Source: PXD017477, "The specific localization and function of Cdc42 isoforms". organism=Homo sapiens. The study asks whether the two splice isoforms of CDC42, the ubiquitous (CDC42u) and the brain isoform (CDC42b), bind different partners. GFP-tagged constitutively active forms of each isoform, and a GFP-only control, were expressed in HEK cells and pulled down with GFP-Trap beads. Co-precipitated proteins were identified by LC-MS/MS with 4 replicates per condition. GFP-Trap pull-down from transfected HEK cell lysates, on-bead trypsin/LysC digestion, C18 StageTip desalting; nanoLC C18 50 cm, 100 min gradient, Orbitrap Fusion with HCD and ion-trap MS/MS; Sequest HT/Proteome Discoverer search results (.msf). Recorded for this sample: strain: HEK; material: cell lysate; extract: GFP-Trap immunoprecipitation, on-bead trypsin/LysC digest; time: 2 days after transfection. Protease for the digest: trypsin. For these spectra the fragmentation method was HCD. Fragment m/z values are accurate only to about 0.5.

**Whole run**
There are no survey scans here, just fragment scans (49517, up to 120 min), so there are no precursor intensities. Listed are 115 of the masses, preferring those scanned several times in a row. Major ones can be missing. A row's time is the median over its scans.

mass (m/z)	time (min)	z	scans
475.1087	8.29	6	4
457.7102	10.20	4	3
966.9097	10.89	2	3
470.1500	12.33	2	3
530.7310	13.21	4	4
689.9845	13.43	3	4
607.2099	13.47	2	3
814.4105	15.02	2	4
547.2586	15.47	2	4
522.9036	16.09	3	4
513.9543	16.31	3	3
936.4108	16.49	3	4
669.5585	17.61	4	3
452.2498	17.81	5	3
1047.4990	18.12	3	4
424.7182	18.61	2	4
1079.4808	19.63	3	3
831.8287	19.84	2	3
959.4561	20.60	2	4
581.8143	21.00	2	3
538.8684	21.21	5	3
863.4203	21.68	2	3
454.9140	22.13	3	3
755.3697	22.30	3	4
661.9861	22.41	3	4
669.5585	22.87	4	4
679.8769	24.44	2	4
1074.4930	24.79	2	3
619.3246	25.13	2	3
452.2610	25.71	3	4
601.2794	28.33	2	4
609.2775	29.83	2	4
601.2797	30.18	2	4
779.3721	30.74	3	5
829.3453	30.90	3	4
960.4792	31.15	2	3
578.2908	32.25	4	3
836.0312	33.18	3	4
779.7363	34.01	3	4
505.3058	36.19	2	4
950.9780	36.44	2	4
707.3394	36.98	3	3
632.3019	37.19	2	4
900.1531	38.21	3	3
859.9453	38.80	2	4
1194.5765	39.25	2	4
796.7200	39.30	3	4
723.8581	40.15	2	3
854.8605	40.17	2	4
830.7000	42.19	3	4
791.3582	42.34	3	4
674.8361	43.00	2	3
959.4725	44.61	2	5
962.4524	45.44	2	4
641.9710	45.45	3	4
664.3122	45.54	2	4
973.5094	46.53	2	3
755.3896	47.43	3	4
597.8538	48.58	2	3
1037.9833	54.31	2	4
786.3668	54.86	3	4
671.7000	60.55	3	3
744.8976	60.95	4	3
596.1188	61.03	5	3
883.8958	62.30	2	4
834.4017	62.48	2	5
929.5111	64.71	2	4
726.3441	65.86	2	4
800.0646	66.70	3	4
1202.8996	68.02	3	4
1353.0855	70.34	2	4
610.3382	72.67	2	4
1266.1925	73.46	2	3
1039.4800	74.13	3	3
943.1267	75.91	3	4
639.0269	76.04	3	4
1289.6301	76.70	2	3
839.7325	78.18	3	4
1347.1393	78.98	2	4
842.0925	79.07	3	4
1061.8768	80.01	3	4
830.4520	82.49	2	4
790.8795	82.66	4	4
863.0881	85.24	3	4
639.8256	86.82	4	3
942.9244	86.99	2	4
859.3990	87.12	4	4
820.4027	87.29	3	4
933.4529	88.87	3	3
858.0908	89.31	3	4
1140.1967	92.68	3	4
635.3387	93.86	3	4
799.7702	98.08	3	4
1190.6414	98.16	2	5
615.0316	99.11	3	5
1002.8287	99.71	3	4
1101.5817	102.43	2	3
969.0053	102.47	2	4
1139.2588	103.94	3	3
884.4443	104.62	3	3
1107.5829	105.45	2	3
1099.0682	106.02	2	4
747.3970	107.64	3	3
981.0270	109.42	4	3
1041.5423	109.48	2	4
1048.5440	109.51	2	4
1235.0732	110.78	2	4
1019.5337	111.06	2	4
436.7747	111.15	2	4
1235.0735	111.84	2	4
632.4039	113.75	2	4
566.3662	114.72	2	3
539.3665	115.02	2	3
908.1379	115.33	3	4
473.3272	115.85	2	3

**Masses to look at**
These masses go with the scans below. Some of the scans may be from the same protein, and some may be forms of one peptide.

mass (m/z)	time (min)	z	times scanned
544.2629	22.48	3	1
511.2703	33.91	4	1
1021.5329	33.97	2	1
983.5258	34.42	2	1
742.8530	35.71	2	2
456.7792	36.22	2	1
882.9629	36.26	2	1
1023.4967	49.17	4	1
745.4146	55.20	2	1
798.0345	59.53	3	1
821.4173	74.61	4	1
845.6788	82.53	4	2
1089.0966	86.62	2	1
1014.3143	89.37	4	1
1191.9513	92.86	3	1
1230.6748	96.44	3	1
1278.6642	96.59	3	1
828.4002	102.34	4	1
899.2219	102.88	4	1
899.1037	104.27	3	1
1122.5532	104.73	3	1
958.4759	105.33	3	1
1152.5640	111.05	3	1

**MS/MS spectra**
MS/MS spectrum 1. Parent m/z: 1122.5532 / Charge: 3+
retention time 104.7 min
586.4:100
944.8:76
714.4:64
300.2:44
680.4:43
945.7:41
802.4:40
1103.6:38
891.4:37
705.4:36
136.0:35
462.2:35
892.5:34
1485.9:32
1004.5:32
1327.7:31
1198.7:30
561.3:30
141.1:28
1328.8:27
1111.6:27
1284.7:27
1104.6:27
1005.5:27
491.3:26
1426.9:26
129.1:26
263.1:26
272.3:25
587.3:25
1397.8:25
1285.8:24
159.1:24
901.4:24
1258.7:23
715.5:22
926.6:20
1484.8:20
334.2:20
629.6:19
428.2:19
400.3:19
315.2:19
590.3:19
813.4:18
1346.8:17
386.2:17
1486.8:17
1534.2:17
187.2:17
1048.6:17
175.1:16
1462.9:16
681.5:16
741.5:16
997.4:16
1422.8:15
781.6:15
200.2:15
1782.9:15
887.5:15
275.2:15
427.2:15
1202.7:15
First choice: LWQADCSSR[+0.9840]PLLLAGYEDGSVVLWDVSEQK
P(correct): 30%
Peak assignments:
y1-H2O+: 129.1
Y immonium: 136.0
W immonium: 159.1
a2+: 272.3
y2+: 275.2
b2+: 300.2
y3-H2O+: 386.2
a3+: 400.3
b3+: 428.2
y4+: 491.3
y5+: 590.3
y6+: 705.4
b8+ or y7+: 891.4
y8+: 1004.5
b9+: 1048.6
y9+: 1103.6
y9+ iso1: 1104.6
y10+: 1202.7
b11+: 1258.7
y12+: 1346.8
b13+: 1484.8
y28++: 1534.2

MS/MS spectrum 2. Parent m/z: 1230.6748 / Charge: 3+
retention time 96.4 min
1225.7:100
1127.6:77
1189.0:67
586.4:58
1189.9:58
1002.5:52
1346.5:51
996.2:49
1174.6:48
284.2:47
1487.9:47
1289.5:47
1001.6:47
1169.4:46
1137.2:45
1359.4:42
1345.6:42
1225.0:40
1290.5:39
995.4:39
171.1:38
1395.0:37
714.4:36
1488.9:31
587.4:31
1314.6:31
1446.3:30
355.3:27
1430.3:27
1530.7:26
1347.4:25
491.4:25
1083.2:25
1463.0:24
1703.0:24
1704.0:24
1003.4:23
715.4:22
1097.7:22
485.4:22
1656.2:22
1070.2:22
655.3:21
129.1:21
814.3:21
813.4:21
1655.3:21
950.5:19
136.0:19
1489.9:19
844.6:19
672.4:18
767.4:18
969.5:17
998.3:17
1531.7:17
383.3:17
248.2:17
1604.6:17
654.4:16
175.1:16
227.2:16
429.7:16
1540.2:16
First choice: VALVTFNSAAHNKPSLIRDLLDTVLPHLYNETK
P(correct): 90%
Peak assignments:
y1-H2O+: 129.1
Y immonium: 136.0
b2+: 171.1
y2+: 248.2
b3+: 284.2
a4+: 355.3
b4+: 383.3
y4+: 491.4
y5+: 654.4
y6+: 767.4
b8-H2O+: 814.3
y8+: 1001.6
y20++: 1169.4
b22++: 1189.0
prec-H2O+++: 1225.0
b12+: 1225.7
y11+: 1314.6
b25++: 1345.6
y27++: 1530.7

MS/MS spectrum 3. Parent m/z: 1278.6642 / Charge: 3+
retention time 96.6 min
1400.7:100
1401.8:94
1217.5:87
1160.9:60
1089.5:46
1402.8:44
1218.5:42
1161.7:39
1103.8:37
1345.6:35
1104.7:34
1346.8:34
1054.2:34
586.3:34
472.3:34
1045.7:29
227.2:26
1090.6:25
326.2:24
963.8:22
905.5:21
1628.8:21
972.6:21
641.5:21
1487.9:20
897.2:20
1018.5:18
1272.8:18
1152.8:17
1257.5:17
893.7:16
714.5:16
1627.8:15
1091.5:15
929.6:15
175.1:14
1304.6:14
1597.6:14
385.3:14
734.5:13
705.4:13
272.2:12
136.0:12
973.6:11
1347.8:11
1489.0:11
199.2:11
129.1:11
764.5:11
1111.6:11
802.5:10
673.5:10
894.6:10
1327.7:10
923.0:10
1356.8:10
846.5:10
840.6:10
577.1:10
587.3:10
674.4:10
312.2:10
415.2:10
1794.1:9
First choice: LLVVTDPRADHQPLTEASYVN[+0.9840]LPTIALCNTDSPLR
P(correct): 45%
Alternatives: LLVVTDPRADHQ[+0.9840]PLTEASYVNLPTIALCNTDSPLR 20%
The site of the modification is ambiguous.
Peak assignments (first sequence):
Y immonium: 136.0
y1+: 175.1
a2+: 199.2
b2+: 227.2
b3+: 326.2
y3+: 385.3
y4+: 472.3
b6+: 641.5
b12++: 673.5
y7+: 802.5
b16++: 893.7
y8+: 905.5
b18++: 972.6
y9+: 1018.5
b19++: 1054.2
y10+: 1089.5
y10+ iso1: 1090.6
b20++ or y30+++: 1103.8
b21++: 1160.9
b11+ or b22++: 1217.5
prec-H2O+++: 1272.8
b12-H2O+: 1327.7
b12+: 1345.6
b12+ iso1: 1346.8
y13+: 1400.7
y13+ iso1: 1401.8
y29++: 1597.6
y15+: 1628.8

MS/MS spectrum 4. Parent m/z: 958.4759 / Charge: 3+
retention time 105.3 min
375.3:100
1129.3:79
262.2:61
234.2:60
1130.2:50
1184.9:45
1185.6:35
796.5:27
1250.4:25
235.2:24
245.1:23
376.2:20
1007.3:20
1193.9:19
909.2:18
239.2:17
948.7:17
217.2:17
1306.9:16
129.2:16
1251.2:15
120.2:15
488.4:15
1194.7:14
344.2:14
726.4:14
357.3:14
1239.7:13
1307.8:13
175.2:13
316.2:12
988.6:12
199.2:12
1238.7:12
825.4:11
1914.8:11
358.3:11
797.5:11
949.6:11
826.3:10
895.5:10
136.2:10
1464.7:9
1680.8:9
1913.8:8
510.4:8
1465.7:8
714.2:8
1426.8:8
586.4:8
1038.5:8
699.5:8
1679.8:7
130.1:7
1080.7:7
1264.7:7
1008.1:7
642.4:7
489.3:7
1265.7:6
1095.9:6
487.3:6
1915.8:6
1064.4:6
First choice: NFLIEPFVPHSQAEEFYVCIYATR
P(correct): 90%
Peak assignments:
F immonium: 120.2
Y immonium: 136.2
y1+: 175.2
a2+: 234.2
b2-NH3+: 245.1
b2+: 262.2
b3-H2O+: 357.3
b3+: 375.3
b3+ iso1: 376.2
b4+: 488.4
b4+ iso1: 489.3
y4+: 510.4
y6+: 726.4
b14-H2O++ or y20+++: 796.5
y7+: 825.4
y15++: 909.2
y16-H2O++: 948.7
y8+: 988.6
y17++: 1007.3
y18++: 1080.7
y19++: 1129.3
y20-H2O++: 1184.9
y20++: 1193.9
y21++: 1250.4
y22++: 1306.9
y12+: 1464.7
y12+ iso1: 1465.7
y14+: 1679.8
y14+ iso1: 1680.8
y16+: 1913.8
y16+ iso1: 1914.8

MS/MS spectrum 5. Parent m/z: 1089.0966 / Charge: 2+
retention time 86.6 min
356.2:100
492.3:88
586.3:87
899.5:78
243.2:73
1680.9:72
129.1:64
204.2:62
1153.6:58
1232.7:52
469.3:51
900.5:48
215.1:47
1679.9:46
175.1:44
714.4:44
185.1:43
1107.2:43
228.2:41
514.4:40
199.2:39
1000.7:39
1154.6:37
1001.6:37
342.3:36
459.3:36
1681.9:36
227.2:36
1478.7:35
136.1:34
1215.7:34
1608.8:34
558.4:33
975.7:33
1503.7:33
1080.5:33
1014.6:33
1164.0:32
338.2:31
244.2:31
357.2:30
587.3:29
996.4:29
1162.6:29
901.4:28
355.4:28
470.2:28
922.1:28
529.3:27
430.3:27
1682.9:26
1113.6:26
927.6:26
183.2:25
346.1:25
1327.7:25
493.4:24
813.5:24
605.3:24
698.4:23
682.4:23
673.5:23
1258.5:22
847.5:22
First choice: GAVFEGLGNVASVELKIPGYR isolated at M+1
P(correct): 90%
Peak assignments:
b2+: 129.1
Y immonium: 136.1
y1+: 175.1
b3+: 228.2
y2+: 338.2
y4+: 492.3
y4+ iso1: 493.4
y5+: 605.3
b10-NH3+: 927.6
y8+: 975.7
y11+: 1232.7

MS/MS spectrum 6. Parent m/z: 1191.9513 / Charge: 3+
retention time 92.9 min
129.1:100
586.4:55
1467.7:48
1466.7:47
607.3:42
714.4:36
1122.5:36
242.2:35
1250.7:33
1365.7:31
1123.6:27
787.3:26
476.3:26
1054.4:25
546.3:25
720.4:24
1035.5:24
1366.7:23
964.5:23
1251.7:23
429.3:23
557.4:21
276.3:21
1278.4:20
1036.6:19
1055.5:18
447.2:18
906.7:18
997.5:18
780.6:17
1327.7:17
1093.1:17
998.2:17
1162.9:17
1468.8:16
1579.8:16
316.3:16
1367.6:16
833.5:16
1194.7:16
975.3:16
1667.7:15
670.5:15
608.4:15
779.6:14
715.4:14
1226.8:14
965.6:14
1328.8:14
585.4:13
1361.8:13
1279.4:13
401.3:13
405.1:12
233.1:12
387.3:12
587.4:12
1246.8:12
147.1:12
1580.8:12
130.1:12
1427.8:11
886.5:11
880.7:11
First choice: LKPAFIKPYGTVTAANSSFLTDGASAMLIMAEEK isolated at M+1
P(correct): 75%
Alternatives: LKPAFIKPYGTVTAAN[Deamidated]SSFLTDGASAMLIMAEEK 10%
A deamidated peptide is hard to tell from a heavier isotope of the unmodified one.
Peak assignments (first sequence):
y1-H2O+: 129.1
y1+: 147.1
b2+: 242.2
y2+: 276.3
y3-H2O+: 387.3
y3+: 405.1
y4+: 476.3
b5+: 557.4
y5+: 607.3
y5+ iso1: 608.4
b6+: 670.5
y6+: 720.4
y7+: 833.5
b17++: 880.7
y8+: 964.5
y8+ iso1: 965.6
b19++: 997.5
y9+: 1035.5
y9+ iso1: 1036.6
b20++: 1054.4
y10+: 1122.5
y10+ iso1: 1123.6
y12+: 1250.7
y12+ iso1: 1251.7
b27-H2O++: 1361.8
y13+: 1365.7
y13+ iso1: 1366.7
y14+: 1466.7
y14+ iso1: 1467.7
y15+: 1579.8
y15+ iso1: 1580.8

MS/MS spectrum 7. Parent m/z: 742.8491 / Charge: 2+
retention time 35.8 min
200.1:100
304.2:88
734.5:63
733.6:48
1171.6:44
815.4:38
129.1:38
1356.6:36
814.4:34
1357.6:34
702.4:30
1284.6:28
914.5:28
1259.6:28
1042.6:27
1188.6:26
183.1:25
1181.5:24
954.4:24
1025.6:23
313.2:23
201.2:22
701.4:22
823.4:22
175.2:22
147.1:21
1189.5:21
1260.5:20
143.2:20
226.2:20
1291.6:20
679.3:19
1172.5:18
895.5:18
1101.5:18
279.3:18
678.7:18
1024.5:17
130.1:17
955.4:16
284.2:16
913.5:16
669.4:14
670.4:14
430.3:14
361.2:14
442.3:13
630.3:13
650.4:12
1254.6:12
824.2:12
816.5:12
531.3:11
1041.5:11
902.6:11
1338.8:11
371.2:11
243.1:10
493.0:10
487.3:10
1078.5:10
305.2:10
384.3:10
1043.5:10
First choice: KPASFMTSICDER
P(correct): 90%
Peak assignments:
y1+: 175.2
b2+: 226.2
b3-H2O+: 279.3
y2+: 304.2
b4+: 384.3
b5+: 531.3
y11++: 630.3
prec-H2O++: 733.6
y7+: 823.4
y7+ iso1: 824.2
y8+: 954.4
y8+ iso1: 955.4
y9+: 1101.5
b11+: 1181.5
y10+: 1188.6
y10+ iso1: 1189.5
y11+: 1259.6
y11+ iso1: 1260.5
y12+: 1356.6
y12+ iso1: 1357.6

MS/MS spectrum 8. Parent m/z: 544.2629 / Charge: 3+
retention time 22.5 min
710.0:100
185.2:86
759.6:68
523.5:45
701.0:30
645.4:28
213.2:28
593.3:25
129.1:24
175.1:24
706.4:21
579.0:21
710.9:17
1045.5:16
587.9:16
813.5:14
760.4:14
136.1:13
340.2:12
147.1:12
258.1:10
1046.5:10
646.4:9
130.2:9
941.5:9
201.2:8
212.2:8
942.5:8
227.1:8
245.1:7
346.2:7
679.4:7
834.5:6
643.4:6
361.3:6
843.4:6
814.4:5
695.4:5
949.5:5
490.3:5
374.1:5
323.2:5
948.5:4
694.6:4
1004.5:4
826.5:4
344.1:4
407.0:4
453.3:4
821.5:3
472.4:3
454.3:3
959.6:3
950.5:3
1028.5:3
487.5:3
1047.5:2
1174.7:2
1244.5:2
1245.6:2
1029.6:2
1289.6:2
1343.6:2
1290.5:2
First choice: IVEDEPNKICEADR
P(correct): 90%
Peak assignments:
y1+: 175.1
a2+: 185.2
b2+: 213.2
y3-NH3+: 344.1
y3+: 361.3
y4+: 490.3
y9++: 523.5
y10-H2O++: 579.0
y10++: 587.9
y5+: 593.3
y11++: 645.4
y12-H2O++: 701.0
y6+: 706.4
y12++: 710.0
y13++: 759.6
y7+: 834.5
y8+: 948.5
y9-NH3+: 1028.5
y9-NH3+ iso1: 1029.6
y9+: 1045.5
y9+ iso1: 1046.5
y10+: 1174.7
y11+: 1289.6
y11+ iso1: 1290.5

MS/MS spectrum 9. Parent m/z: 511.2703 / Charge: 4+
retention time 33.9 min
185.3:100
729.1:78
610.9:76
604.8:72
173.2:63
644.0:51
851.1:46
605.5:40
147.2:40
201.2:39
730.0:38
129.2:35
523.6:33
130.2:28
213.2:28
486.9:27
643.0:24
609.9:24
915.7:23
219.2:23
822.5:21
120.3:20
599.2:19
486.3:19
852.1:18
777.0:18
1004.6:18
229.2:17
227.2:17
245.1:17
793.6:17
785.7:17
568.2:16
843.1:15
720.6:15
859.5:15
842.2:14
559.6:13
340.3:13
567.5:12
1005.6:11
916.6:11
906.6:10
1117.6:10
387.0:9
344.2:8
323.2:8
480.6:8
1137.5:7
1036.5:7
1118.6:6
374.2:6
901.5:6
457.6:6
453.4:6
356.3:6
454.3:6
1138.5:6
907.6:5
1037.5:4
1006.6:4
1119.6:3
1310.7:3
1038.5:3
Against scan 8, this peptide measures about 411.29 Da heavier. The peaks in common include that scan's b2+. Moved by the same mass, divided by the ion's charge: that scan's y4+ to 901.5 (y8+ here), y5+ to 1004.6 (y9+ here), y6+ to 1117.6 (y10+ here), y10++ to 793.6 (y14++ here), y11++ to 851.1 (y15++ here).
First choice: IVEDEPNKICEADRVAIK
P(correct): 90%
Peak assignments:
y1-H2O+: 129.2
y1+: 147.2
a2+: 185.3
b2+: 213.2
b4++: 229.2
y7++: 387.0
y10++: 559.6
y16+++: 610.9
y17+++: 644.0
y13++ or b13++: 729.1
y14++: 793.6
y15++: 851.1
y8+: 901.5
y16-H2O++: 906.6
y16++: 915.7
y9+: 1004.6
y9+ iso1: 1005.6
y10+: 1117.6
y10+ iso1: 1118.6

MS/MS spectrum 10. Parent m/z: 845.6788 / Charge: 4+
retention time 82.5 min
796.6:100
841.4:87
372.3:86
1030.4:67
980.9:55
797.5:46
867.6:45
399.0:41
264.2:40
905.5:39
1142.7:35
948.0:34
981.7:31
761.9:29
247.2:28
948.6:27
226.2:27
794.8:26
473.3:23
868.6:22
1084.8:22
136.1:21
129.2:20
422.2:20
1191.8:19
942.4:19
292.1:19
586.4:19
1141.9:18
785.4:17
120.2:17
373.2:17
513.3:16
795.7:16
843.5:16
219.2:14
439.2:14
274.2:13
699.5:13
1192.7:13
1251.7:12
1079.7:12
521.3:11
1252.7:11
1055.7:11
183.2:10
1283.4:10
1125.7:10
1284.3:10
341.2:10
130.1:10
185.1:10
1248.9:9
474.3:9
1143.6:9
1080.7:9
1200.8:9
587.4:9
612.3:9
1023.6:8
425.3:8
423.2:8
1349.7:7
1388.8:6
First choice: QYFVQWCADRNFTKPQDGDVIAPLITPQK isolated at M+1
P(correct): 75%
Peak assignments:
F immonium: 120.2
y1-H2O+: 129.2
Y immonium: 136.1
a2+: 264.2
b2-H2O+: 274.2
b2+: 292.1
y3+: 372.3
y3+ iso1: 373.2
y7++: 399.0
b3-NH3+: 422.2
b3-NH3+ iso1: 423.2
b3+: 439.2
y4+: 473.3
y4+ iso1: 474.3
b4-NH3+: 521.3
y5+: 586.4
y5+ iso1: 587.4
y6+: 699.5
y21+++: 785.4
y7+ or y15++: 796.6
y8+: 867.6
y8+ iso1: 868.6
y24+++: 905.5
y25+++: 948.0
y26+++: 980.9
b17-H2O++: 1055.7
y10+: 1079.7
y10+ iso1: 1080.7
y12+: 1251.7
y12+ iso1: 1252.7
y13-NH3+: 1349.7

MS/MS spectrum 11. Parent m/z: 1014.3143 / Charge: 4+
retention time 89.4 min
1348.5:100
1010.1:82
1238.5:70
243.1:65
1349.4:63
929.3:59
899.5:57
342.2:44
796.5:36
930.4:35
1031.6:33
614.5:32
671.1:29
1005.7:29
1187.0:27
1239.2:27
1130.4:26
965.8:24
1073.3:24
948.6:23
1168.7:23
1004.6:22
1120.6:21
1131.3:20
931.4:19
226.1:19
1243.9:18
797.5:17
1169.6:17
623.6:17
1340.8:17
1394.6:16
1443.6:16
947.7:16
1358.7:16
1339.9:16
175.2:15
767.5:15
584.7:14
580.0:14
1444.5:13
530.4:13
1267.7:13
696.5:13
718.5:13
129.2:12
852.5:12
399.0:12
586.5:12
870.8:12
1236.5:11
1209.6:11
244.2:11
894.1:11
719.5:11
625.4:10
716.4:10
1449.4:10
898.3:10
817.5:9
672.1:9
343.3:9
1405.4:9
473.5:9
First choice: NQVPKEHLLVSIPLLINHLQAESIVVHTYAAHALER isolated at M+1
P(correct): 45%
Alternatives: NQVPKEHLLVSIPLLIN[Deamidated]HLQAESIVVHTYAAHALER 25%; NQVPKEHLLVSIPLLINHLQ[Deamidated]AESIVVHTYAAHALER 15%
Peak assignments (first sequence):
y1+: 175.2
b2-NH3+: 226.1
b2+: 243.1
b3+: 342.2
b9++: 530.4
b10++: 580.0
b11++: 623.6
y5+: 625.4
y6+ or b6+: 696.5
y7+: 767.5
b16++: 898.3
y24+++: 899.5
y18++: 1004.6
y9+: 1031.6
y19++: 1073.3
y20++: 1130.4
y10+: 1168.7
y10+ iso1: 1169.6
y21++: 1187.0
y33+++: 1238.5
y11+: 1267.7
b12-H2O+: 1340.8
y24++: 1348.5
b12+: 1358.7
b26++: 1443.6

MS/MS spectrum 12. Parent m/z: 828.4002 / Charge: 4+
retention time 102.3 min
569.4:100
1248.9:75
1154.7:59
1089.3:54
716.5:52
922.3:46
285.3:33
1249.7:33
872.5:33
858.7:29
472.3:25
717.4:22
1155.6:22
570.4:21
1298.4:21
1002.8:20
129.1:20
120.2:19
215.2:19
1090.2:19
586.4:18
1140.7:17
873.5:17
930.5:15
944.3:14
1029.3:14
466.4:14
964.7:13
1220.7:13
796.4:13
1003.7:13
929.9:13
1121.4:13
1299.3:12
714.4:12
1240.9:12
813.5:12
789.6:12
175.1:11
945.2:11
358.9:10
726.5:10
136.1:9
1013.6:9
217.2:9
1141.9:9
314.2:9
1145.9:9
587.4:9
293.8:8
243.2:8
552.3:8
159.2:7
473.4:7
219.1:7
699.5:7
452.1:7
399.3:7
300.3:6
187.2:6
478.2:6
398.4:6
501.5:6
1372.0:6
First choice: RVPLPPELVE[-18.0106]QFGHM[+15.9949]QCNCMMGVFPPISR
P(correct): 20%
Alternatives: RVPLPPELVE[-18.0106]QFGHMQCNCM[+15.9949]MGVFPPISR 15%
The site of the modification is ambiguous.
Peak assignments (first sequence):
F immonium: 120.2
y1+: 175.1
y5++: 285.3
y6++: 358.9
b8++: 452.1
b4+: 466.4
y4+: 472.3
y4+ iso1: 473.4
b9++: 501.5
y5-NH3+: 552.3
y5+: 569.4
y5+ iso1: 570.4
y6-NH3+: 699.5
y6+: 716.5
y6+ iso1: 717.4
b19+++: 726.5
b7+: 789.6
y8+: 872.5
y8+ iso1: 873.5
b19++: 1089.3
b20++: 1154.7
b11+: 1240.9
b22++: 1248.9
b23++: 1298.4
b24++: 1372.0

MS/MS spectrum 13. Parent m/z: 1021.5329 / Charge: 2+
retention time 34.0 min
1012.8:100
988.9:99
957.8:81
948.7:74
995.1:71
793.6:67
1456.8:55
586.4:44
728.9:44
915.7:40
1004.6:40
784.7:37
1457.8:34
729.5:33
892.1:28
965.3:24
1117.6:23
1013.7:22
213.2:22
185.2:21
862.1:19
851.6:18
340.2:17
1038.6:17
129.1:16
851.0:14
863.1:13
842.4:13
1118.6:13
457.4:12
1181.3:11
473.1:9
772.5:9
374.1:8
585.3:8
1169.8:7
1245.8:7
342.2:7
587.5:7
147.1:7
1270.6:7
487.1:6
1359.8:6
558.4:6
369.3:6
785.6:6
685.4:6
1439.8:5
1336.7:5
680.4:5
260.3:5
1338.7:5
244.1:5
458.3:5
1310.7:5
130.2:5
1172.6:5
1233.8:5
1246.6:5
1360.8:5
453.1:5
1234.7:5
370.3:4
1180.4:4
The same neutral mass as scan 9, at another charge and at about the same time. Recurring here: that scan's b2+, y1+, y9+, y10+, y14++, y15++ and y16++.
First choice: IVEDEPNKICEADRVAIK
P(correct): 90%
Peak assignments:
y1-H2O+: 129.1
y1+: 147.1
a2+: 185.2
b2+: 213.2
y2+: 260.3
b3+: 342.2
b4+: 457.4
b4+ iso1: 458.3
a5+: 558.4
y5+: 586.4
y5+ iso1: 587.5
y12++: 680.4
y13++ or b13++: 728.9
y7+: 772.5
y14++: 793.6
y15++: 851.0
b16++: 892.1
y16++: 915.7
b17++: 948.7
y17++: 965.3
y9+: 1004.6
prec-H2O++: 1012.8
b9+: 1038.6
y10+: 1117.6
y10+ iso1: 1118.6
y11+: 1245.8
y11+ iso1: 1246.6
b11+: 1270.6
y12+: 1359.8
y12+ iso1: 1360.8
y13+: 1456.8
y13+ iso1: 1457.8

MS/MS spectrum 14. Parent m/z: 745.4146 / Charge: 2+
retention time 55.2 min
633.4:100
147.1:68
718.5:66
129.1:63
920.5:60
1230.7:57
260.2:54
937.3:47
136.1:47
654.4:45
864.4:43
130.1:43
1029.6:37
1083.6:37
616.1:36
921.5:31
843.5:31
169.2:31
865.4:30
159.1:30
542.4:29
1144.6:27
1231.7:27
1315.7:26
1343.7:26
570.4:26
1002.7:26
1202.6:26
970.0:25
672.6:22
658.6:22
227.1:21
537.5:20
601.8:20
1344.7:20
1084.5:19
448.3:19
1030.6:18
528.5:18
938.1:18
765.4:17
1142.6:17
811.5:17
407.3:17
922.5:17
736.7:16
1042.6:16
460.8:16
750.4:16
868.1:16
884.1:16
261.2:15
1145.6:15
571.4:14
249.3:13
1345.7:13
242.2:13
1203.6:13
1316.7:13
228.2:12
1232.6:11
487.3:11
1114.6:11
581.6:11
First choice: KYRPLFDYFLK
P(correct): 99%
Peak assignments:
y1-H2O+: 129.1
Y immonium: 136.1
y1+: 147.1
y2-H2O+: 242.2
y2+: 260.2
y3+: 407.3
b3+: 448.3
b7++: 460.8
b4-NH3+: 528.5
b8++: 542.4
y4+: 570.4
b9++: 616.1
b10++ or y10-H2O++: 672.6
prec-H2O++: 736.7
b7+: 920.5
b7+ iso1: 921.5
y8+: 1042.6
b8+: 1083.6
b8+ iso1: 1084.5
a9+: 1202.6
b9+: 1230.7
b9+ iso1: 1231.7
a10+: 1315.7
b10+: 1343.7

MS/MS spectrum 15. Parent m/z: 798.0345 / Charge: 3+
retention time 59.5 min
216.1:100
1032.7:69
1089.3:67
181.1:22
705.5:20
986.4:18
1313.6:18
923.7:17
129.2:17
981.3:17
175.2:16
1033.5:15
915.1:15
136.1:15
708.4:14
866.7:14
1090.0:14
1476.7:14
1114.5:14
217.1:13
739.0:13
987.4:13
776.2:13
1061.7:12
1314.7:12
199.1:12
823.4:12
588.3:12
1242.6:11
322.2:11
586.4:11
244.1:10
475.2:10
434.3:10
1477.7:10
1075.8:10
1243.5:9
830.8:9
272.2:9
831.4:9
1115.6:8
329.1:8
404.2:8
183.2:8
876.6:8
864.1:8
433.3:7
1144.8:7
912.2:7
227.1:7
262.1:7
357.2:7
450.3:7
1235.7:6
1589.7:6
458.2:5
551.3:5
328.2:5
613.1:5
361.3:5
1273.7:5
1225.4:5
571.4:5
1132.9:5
First choice: SQICDNAALYAQKYDEEFQR
P(correct): 90%
Peak assignments:
Y immonium: 136.1
y1+: 175.2
b2-NH3+: 199.1
b2+: 216.1
b3+: 329.1
a4+: 404.2
y3-NH3+: 433.3
y3+: 450.3
y5+: 708.4
y11++: 739.0
y6+: 823.4
y13++: 830.8
y14++: 866.7
y15++: 923.7
y16++: 981.3
y7+: 986.4
y7+ iso1: 987.4
y17++: 1032.7
y18++: 1089.3
y8+: 1114.5
y8+ iso1: 1115.6
y9+: 1242.6
y9+ iso1: 1243.5
y10+: 1313.6
y10+ iso1: 1314.7
y11+: 1476.7
y11+ iso1: 1477.7
y12+: 1589.7

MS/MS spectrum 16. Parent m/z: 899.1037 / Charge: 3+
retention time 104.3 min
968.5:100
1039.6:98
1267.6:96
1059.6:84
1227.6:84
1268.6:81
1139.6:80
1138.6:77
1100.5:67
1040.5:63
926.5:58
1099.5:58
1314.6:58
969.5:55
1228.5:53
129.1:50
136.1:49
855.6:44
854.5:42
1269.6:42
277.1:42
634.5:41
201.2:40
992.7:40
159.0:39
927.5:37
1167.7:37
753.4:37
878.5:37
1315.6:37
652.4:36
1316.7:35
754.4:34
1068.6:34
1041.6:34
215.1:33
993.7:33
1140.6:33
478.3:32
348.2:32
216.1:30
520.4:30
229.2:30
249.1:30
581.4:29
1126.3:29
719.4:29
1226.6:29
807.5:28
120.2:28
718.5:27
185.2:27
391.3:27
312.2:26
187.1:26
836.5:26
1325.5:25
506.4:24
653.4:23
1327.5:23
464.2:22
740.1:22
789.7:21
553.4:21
First choice: FEALAAHDALVELSGAMNTTACSLMK isolated at M+1
P(correct): 90%
Peak assignments:
F immonium: 120.2
y1-H2O+: 129.1
a2+: 249.1
b2+: 277.1
b3+: 348.2
y3+: 391.3
b9++: 464.2
y4+: 478.3
b10++: 520.4
y5+: 581.4
b12++: 634.5
y6+: 652.4
y7+: 753.4
b16-H2O++: 789.7
y8-H2O+: 836.5
y8+: 854.5
b9+: 926.5
b9+ iso1: 927.5
y9+: 968.5
y9+ iso1: 969.5
b10+: 1039.6
b10+ iso1: 1040.5
y10+: 1099.5
b11+: 1138.6
y12+: 1227.6
y12+ iso1: 1228.5
b12+: 1267.6
b12+ iso1: 1268.6
y13+: 1314.6
y13+ iso1: 1315.6

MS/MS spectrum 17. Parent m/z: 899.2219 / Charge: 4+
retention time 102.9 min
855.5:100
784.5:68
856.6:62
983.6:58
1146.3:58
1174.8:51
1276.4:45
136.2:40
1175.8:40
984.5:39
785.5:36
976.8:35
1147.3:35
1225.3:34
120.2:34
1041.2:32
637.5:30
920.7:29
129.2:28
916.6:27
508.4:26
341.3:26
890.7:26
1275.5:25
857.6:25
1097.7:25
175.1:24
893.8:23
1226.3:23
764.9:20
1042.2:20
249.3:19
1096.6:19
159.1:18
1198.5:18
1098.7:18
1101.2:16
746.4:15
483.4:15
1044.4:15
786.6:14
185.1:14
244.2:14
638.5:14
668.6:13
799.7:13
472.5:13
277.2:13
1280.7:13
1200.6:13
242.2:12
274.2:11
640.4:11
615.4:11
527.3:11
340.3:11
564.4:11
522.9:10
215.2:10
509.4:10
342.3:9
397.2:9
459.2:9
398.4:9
First choice: YLKDLLGIQTTGPLELLQFDHGQSNPTYYIR
P(correct): 90%
Peak assignments:
F immonium: 120.2
Y immonium: 136.2
y1+: 175.1
a2+: 249.3
b2+: 277.2
b9++: 522.9
b5-H2O+: 615.4
y11++: 668.6
b6+: 746.4
b21+++ or y13++: 799.7
y23+++: 893.8
b8+: 916.6
y16++: 976.8
y17++: 1041.2
b9+: 1044.4
y18++: 1097.7
y19++: 1146.3
y20++: 1174.8
y10+: 1198.5
y21++: 1225.3

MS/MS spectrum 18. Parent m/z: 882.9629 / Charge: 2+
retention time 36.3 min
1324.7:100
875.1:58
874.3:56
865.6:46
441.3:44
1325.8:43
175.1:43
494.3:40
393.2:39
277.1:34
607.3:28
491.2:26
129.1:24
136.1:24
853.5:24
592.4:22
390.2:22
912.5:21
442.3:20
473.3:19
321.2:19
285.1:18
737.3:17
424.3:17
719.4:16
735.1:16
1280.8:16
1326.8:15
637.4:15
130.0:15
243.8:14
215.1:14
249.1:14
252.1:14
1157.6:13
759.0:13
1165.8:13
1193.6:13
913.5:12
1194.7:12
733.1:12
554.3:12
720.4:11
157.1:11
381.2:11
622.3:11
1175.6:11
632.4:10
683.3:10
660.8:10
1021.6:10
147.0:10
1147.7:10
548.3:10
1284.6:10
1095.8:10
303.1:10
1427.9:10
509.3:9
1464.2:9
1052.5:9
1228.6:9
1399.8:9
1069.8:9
First choice: FHRPVSEQIVSFYR
P(correct): 99%
Peak assignments:
Y immonium: 136.1
y1-H2O+: 157.1
y1+: 175.1
b2+: 285.1
y2-NH3+: 321.2
b3-NH3+: 424.3
b3+: 441.3
b8++: 491.2
y4-H2O+: 554.3
b5+: 637.4
b7+: 853.5
prec-H2O++: 874.3
y7+: 912.5
y7+ iso1: 913.5
b10-H2O+: 1175.6
b10+: 1193.6
b10+ iso1: 1194.7
b11+: 1280.8
y11+: 1324.7
y11+ iso1: 1325.8
b12+: 1427.9

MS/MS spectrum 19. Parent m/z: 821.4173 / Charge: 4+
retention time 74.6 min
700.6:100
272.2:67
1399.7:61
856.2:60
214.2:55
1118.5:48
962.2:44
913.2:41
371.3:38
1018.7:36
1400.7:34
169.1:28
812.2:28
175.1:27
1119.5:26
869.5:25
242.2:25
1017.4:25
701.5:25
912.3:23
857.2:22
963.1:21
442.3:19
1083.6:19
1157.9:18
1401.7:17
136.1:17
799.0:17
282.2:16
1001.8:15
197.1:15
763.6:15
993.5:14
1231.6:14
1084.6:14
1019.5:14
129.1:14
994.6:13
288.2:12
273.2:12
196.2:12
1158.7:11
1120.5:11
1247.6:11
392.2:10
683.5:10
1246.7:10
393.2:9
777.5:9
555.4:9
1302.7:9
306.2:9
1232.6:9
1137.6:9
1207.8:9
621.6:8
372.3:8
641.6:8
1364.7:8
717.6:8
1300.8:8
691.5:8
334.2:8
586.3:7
First choice: WTHSGREIAVGDSEGQ[Deamidated]IVIYDVGEQIAVPR
P(correct): 65%
Alternatives: WTHSGREIAVGDSEGQIVIYDVGEQIAVPR isolated at M+1 10%
A deamidated peptide is hard to tell from a heavier isotope of the unmodified one.
Peak assignments (first sequence):
Y immonium: 136.1
y1+: 175.1
y2+: 272.2
b2+: 288.2
y3+: 371.3
y3+ iso1: 372.3
y4+: 442.3
y5+: 555.4
y6+: 683.5
b14++: 763.6
b16++: 856.2
y8+: 869.5
b17++: 913.2
b18++: 962.2
b19++: 1018.7
y10+: 1083.6
y10+ iso1: 1084.6
b10+: 1137.6
b22++: 1207.8
y11+: 1246.7
b24++: 1300.8
b25++: 1364.7

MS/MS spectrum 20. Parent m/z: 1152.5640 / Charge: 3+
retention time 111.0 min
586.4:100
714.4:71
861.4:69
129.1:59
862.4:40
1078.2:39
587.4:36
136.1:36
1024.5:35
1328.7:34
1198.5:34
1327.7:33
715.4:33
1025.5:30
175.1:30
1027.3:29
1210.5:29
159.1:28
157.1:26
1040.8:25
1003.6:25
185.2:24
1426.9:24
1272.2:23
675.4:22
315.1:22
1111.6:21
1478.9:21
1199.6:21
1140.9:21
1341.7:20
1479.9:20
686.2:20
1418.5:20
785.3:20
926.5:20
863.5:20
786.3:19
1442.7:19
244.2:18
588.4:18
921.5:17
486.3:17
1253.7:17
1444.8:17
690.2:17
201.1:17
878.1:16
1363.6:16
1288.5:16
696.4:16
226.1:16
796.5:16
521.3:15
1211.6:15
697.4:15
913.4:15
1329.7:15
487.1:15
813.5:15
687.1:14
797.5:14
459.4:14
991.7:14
First choice: AIANECQANFISIKGPELLTM[+15.9949]WFGESEANVR isolated at M+1
P(correct): 70%
Alternatives: AIANECQANFISIKGPELLTMW[+15.9949]FGESEANVR isolated at M+1 10%; AIAN[+0.9840]ECQANFISIKGPELLTM[+15.9949]WFGESEANVR 5%
Peak assignments (first sequence):
a2+ or y1-H2O+: 157.1
W immonium: 159.1
y1+: 175.1
b2+: 185.2
y4+: 459.4
y6+: 675.4
y8+: 861.4
y8+ iso1: 862.4
y18++: 1040.8
y20++: 1140.9
y23++: 1327.7
y11+: 1341.7
y24++: 1363.6
y25-H2O++: 1418.5
y12+: 1442.7
y26++: 1478.9

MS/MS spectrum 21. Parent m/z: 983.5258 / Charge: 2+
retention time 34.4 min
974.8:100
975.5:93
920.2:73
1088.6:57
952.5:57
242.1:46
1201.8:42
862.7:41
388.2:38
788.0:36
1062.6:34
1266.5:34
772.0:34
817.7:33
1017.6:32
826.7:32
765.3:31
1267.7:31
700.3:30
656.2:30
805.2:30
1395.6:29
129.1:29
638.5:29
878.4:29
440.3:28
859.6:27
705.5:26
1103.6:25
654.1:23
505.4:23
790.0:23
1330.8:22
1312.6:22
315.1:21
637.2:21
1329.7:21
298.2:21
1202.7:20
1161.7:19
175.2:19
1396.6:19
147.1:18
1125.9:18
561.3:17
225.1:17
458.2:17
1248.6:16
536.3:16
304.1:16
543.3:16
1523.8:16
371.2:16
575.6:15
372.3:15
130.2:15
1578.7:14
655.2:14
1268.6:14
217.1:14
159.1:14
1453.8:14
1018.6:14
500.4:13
First choice: WQQGHQLAIVNRFPGSK
P(correct): 99%
Peak assignments:
y1-H2O+: 129.1
y1+: 147.1
y2-NH3+: 217.1
b2-NH3+: 298.2
b2+: 315.1
y4-NH3+: 371.2
y4+: 388.2
y9-H2O++ or b4+: 500.4
b5+: 637.2
b11++: 638.5
b6+: 765.3
b13++: 790.0
y15++: 826.7
b7+: 878.4
prec-H2O++: 974.8
prec-NH3++: 975.5
y9+: 1017.6
y9+ iso1: 1018.6
b9+: 1062.6
y10+: 1088.6
b10+: 1161.7
y11+: 1201.8
y11+ iso1: 1202.7
y12+: 1329.7
y14+: 1523.8
b13+: 1578.7

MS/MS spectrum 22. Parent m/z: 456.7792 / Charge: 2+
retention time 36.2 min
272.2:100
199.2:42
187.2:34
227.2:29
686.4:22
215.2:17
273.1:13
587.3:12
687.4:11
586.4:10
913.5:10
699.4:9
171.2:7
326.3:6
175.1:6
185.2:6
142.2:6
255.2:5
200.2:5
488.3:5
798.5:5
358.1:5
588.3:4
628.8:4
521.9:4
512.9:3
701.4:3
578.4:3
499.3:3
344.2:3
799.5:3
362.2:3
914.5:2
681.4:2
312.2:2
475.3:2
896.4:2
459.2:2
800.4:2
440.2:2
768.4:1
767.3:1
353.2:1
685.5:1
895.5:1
First choice: LLVVTDPR
P(correct): 99%
Peak assignments:
y1+: 175.1
a2+: 199.2
b2+: 227.2
y2-NH3+: 255.2
y2+: 272.2
b3+: 326.3
y4+: 488.3
y5+: 587.3
y5+ iso1: 588.3
y6+: 686.4
y6+ iso1: 687.4

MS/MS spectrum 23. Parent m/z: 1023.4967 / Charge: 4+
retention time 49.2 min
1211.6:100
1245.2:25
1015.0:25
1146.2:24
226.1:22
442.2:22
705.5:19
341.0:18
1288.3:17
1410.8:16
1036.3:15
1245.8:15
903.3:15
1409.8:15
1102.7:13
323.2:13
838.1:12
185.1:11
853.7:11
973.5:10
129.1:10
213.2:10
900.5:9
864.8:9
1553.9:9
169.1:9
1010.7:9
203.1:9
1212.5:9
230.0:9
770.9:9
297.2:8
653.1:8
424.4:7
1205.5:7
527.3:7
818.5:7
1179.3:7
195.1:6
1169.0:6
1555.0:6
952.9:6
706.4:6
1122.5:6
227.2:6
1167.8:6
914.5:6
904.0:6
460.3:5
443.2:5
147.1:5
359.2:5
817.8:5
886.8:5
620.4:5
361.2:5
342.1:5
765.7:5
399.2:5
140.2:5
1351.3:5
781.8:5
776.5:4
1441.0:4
First choice: ETQTPVMAQPKEDEEEDDDVVAPKPPIEPEEEKTLK
P(correct): 90%
Peak assignments:
y1-H2O+: 129.1
y1+: 147.1
a2+: 203.1
b2-H2O+: 213.2
b3+: 359.2
y3+: 361.2
b4-H2O+: 442.2
b4+: 460.3
y12++: 705.5
y15++: 853.7
y16++: 903.3
y8+: 973.5
y9+: 1102.7
y30+++: 1146.2
b11+: 1211.6
b11+ iso1: 1212.5
y33+++ or y22-H2O++: 1245.2
y12+: 1409.8
y12+ iso1: 1410.8
y25++: 1441.0

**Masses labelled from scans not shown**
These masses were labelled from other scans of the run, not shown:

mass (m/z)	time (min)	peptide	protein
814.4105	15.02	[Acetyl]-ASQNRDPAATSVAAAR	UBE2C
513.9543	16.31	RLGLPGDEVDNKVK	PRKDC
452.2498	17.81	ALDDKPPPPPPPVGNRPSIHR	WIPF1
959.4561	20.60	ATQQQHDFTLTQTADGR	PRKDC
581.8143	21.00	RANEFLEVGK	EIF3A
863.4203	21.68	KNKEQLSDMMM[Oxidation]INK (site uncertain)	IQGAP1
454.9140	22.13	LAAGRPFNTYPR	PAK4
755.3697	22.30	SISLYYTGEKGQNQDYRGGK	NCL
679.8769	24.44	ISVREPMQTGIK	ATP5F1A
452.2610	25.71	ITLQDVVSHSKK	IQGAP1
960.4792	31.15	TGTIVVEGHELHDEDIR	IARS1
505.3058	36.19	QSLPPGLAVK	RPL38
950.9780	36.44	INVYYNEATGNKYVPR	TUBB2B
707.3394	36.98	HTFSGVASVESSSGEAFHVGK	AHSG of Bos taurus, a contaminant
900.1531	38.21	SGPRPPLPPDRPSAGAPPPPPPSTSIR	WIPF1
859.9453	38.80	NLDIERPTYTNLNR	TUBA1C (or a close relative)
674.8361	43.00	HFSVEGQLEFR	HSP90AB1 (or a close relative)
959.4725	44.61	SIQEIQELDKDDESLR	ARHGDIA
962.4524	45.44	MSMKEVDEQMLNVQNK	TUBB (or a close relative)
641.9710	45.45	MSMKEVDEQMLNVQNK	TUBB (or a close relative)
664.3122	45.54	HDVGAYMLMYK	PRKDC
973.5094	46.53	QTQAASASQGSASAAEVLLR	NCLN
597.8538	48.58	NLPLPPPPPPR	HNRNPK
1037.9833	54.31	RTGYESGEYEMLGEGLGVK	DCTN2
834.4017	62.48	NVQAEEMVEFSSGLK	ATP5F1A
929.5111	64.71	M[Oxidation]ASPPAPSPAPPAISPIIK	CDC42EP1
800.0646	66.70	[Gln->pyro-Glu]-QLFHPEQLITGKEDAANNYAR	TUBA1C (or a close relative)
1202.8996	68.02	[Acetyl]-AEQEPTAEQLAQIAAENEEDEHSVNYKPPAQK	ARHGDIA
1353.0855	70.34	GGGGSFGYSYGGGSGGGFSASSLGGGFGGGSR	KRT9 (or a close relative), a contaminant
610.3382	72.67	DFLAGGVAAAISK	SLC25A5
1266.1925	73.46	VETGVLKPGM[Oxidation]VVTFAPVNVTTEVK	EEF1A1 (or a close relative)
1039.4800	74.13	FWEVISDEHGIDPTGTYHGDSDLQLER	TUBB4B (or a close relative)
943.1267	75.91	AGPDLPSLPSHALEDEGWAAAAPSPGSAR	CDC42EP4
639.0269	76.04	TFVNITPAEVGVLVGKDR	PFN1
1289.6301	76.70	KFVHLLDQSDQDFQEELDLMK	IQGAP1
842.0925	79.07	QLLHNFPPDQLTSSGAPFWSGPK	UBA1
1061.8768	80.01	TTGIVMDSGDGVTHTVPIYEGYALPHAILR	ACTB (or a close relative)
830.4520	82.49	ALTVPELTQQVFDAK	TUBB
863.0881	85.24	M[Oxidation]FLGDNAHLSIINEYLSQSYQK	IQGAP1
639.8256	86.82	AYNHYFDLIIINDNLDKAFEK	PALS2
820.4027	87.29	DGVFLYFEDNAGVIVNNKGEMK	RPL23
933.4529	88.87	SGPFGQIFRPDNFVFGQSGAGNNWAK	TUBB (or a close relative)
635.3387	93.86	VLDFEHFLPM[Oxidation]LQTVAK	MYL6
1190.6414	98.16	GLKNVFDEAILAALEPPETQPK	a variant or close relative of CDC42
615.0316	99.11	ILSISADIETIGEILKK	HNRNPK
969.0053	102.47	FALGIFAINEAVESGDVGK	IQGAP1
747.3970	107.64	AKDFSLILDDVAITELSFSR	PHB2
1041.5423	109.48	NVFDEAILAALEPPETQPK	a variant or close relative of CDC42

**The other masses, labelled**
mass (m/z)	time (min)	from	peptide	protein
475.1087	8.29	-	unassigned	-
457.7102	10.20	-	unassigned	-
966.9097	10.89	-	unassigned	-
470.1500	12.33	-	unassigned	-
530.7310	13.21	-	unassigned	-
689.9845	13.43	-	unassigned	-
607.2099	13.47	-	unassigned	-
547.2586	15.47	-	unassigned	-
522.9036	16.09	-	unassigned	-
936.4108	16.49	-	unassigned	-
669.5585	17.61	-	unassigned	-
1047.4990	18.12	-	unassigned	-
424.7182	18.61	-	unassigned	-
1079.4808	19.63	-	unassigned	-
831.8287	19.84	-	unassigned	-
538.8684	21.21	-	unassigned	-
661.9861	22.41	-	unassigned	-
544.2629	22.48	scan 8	IVEDEPNKICEADR	CSE1L
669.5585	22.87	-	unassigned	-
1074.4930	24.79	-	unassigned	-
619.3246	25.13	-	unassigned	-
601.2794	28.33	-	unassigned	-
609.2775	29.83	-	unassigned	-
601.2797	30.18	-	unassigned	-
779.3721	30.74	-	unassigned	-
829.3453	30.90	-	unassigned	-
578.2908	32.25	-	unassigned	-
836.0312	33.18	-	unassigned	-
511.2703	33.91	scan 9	IVEDEPNKICEADRVAIK	CSE1L
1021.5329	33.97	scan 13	IVEDEPNKICEADRVAIK	CSE1L
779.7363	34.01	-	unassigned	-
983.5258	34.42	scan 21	WQQGHQLAIVNRFPGSK	PRORP
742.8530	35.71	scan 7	KPASFMTSICDER	ACLY
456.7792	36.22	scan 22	LLVVTDPR	RPSA (or a close relative)
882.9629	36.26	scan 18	FHRPVSEQIVSFYR	DOCK1
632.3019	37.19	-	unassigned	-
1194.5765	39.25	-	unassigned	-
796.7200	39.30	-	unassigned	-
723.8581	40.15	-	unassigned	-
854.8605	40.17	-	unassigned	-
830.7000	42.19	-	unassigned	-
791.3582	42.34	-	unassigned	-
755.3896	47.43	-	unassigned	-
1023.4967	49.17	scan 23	ETQTPVMAQPKEDEEEDDDVVAPKPPIEPEEEKTLK	DYNC1I2
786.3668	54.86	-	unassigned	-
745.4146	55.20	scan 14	KYRPLFDYFLK	IARS1
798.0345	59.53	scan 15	SQICDNAALYAQKYDEEFQR	CSE1L
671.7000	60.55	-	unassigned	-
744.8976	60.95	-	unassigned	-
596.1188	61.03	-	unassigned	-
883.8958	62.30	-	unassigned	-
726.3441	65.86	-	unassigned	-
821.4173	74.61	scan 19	WTHSGREIAVGDSEGQ[Deamidated]IVIYDVGEQIAVPR (uncertain)	DYNC1I2, if the peptide is right
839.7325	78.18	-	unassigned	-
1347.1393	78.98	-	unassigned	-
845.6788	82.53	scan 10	QYFVQWCADRNFTKPQDGDVIAPLITPQK isolated at M+1 (uncertain)	SAMHD1, if the peptide is right
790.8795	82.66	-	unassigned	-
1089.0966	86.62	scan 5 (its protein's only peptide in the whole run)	GAVFEGLGNVASVELKIPGYR isolated at M+1	C17orf75 (rests on one peptide)
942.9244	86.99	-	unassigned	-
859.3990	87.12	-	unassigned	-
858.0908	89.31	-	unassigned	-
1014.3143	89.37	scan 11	NQVPKEHLLVSIPLLINHLQAESIVVHTYAAHALER isolated at M+1 (modification uncertain)	CSE1L
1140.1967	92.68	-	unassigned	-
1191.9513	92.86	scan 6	LKPAFIKPYGTVTAANSSFLTDGASAMLIMAEEK isolated at M+1 (uncertain)	HADHB
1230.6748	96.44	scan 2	VALVTFNSAAHNKPSLIRDLLDTVLPHLYNETK	CAND1
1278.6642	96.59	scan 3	LLVVTDPRADHQPLTEASYVN[+0.9840]LPTIALCNTDSPLR (only a guess)	RPSA (or a close relative), if the peptide is right
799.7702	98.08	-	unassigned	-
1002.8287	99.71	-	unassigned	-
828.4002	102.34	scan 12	RVPLPPELVE[-18.0106]QFGHM[+15.9949]QCNCMMGVFPPISR (only a guess)	NUP155, if the peptide is right
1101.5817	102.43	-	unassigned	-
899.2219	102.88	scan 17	YLKDLLGIQTTGPLELLQFDHGQSNPTYYIR	ACAD10
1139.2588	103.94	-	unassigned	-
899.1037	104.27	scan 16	FEALAAHDALVELSGAMNTTACSLMK isolated at M+1	FH
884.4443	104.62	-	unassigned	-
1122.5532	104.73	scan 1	LWQADCSSR[+0.9840]PLLLAGYEDGSVVLWDVSEQK (only a guess)	GNB1L, if the peptide is right
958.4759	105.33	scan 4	NFLIEPFVPHSQAEEFYVCIYATR	ACLY
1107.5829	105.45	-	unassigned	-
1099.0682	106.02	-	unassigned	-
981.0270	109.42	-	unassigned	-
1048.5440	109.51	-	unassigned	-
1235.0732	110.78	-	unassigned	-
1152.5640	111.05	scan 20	AIANECQANFISIKGPELLTM[+15.9949]WFGESEANVR isolated at M+1 (modification uncertain)	VCP
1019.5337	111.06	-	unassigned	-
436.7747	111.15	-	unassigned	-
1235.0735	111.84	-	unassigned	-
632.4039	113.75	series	likely an ethoxylated polymer, in a series with steps of C2H4O	-
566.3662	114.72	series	likely an ethoxylated polymer, in a series with steps of C2H4O	-
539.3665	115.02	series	likely an ethoxylated polymer, in a series with steps of C2H4O	-
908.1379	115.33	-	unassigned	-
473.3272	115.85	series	likely an ethoxylated polymer, in a series with steps of C2H4O	-

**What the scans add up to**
- Scans 4 and 7: 2 peptides of ATP-citrate synthase (ACLY, P53396). These scans cover residues 104-127 and 836-848 of its 1101 residues.
- Scans 8, 9, 11, 13 and 15: 4 peptides of Exportin-2 (CSE1L, P55060). These scans cover residues 76-93, 269-288 and 493-528 of its 971 residues.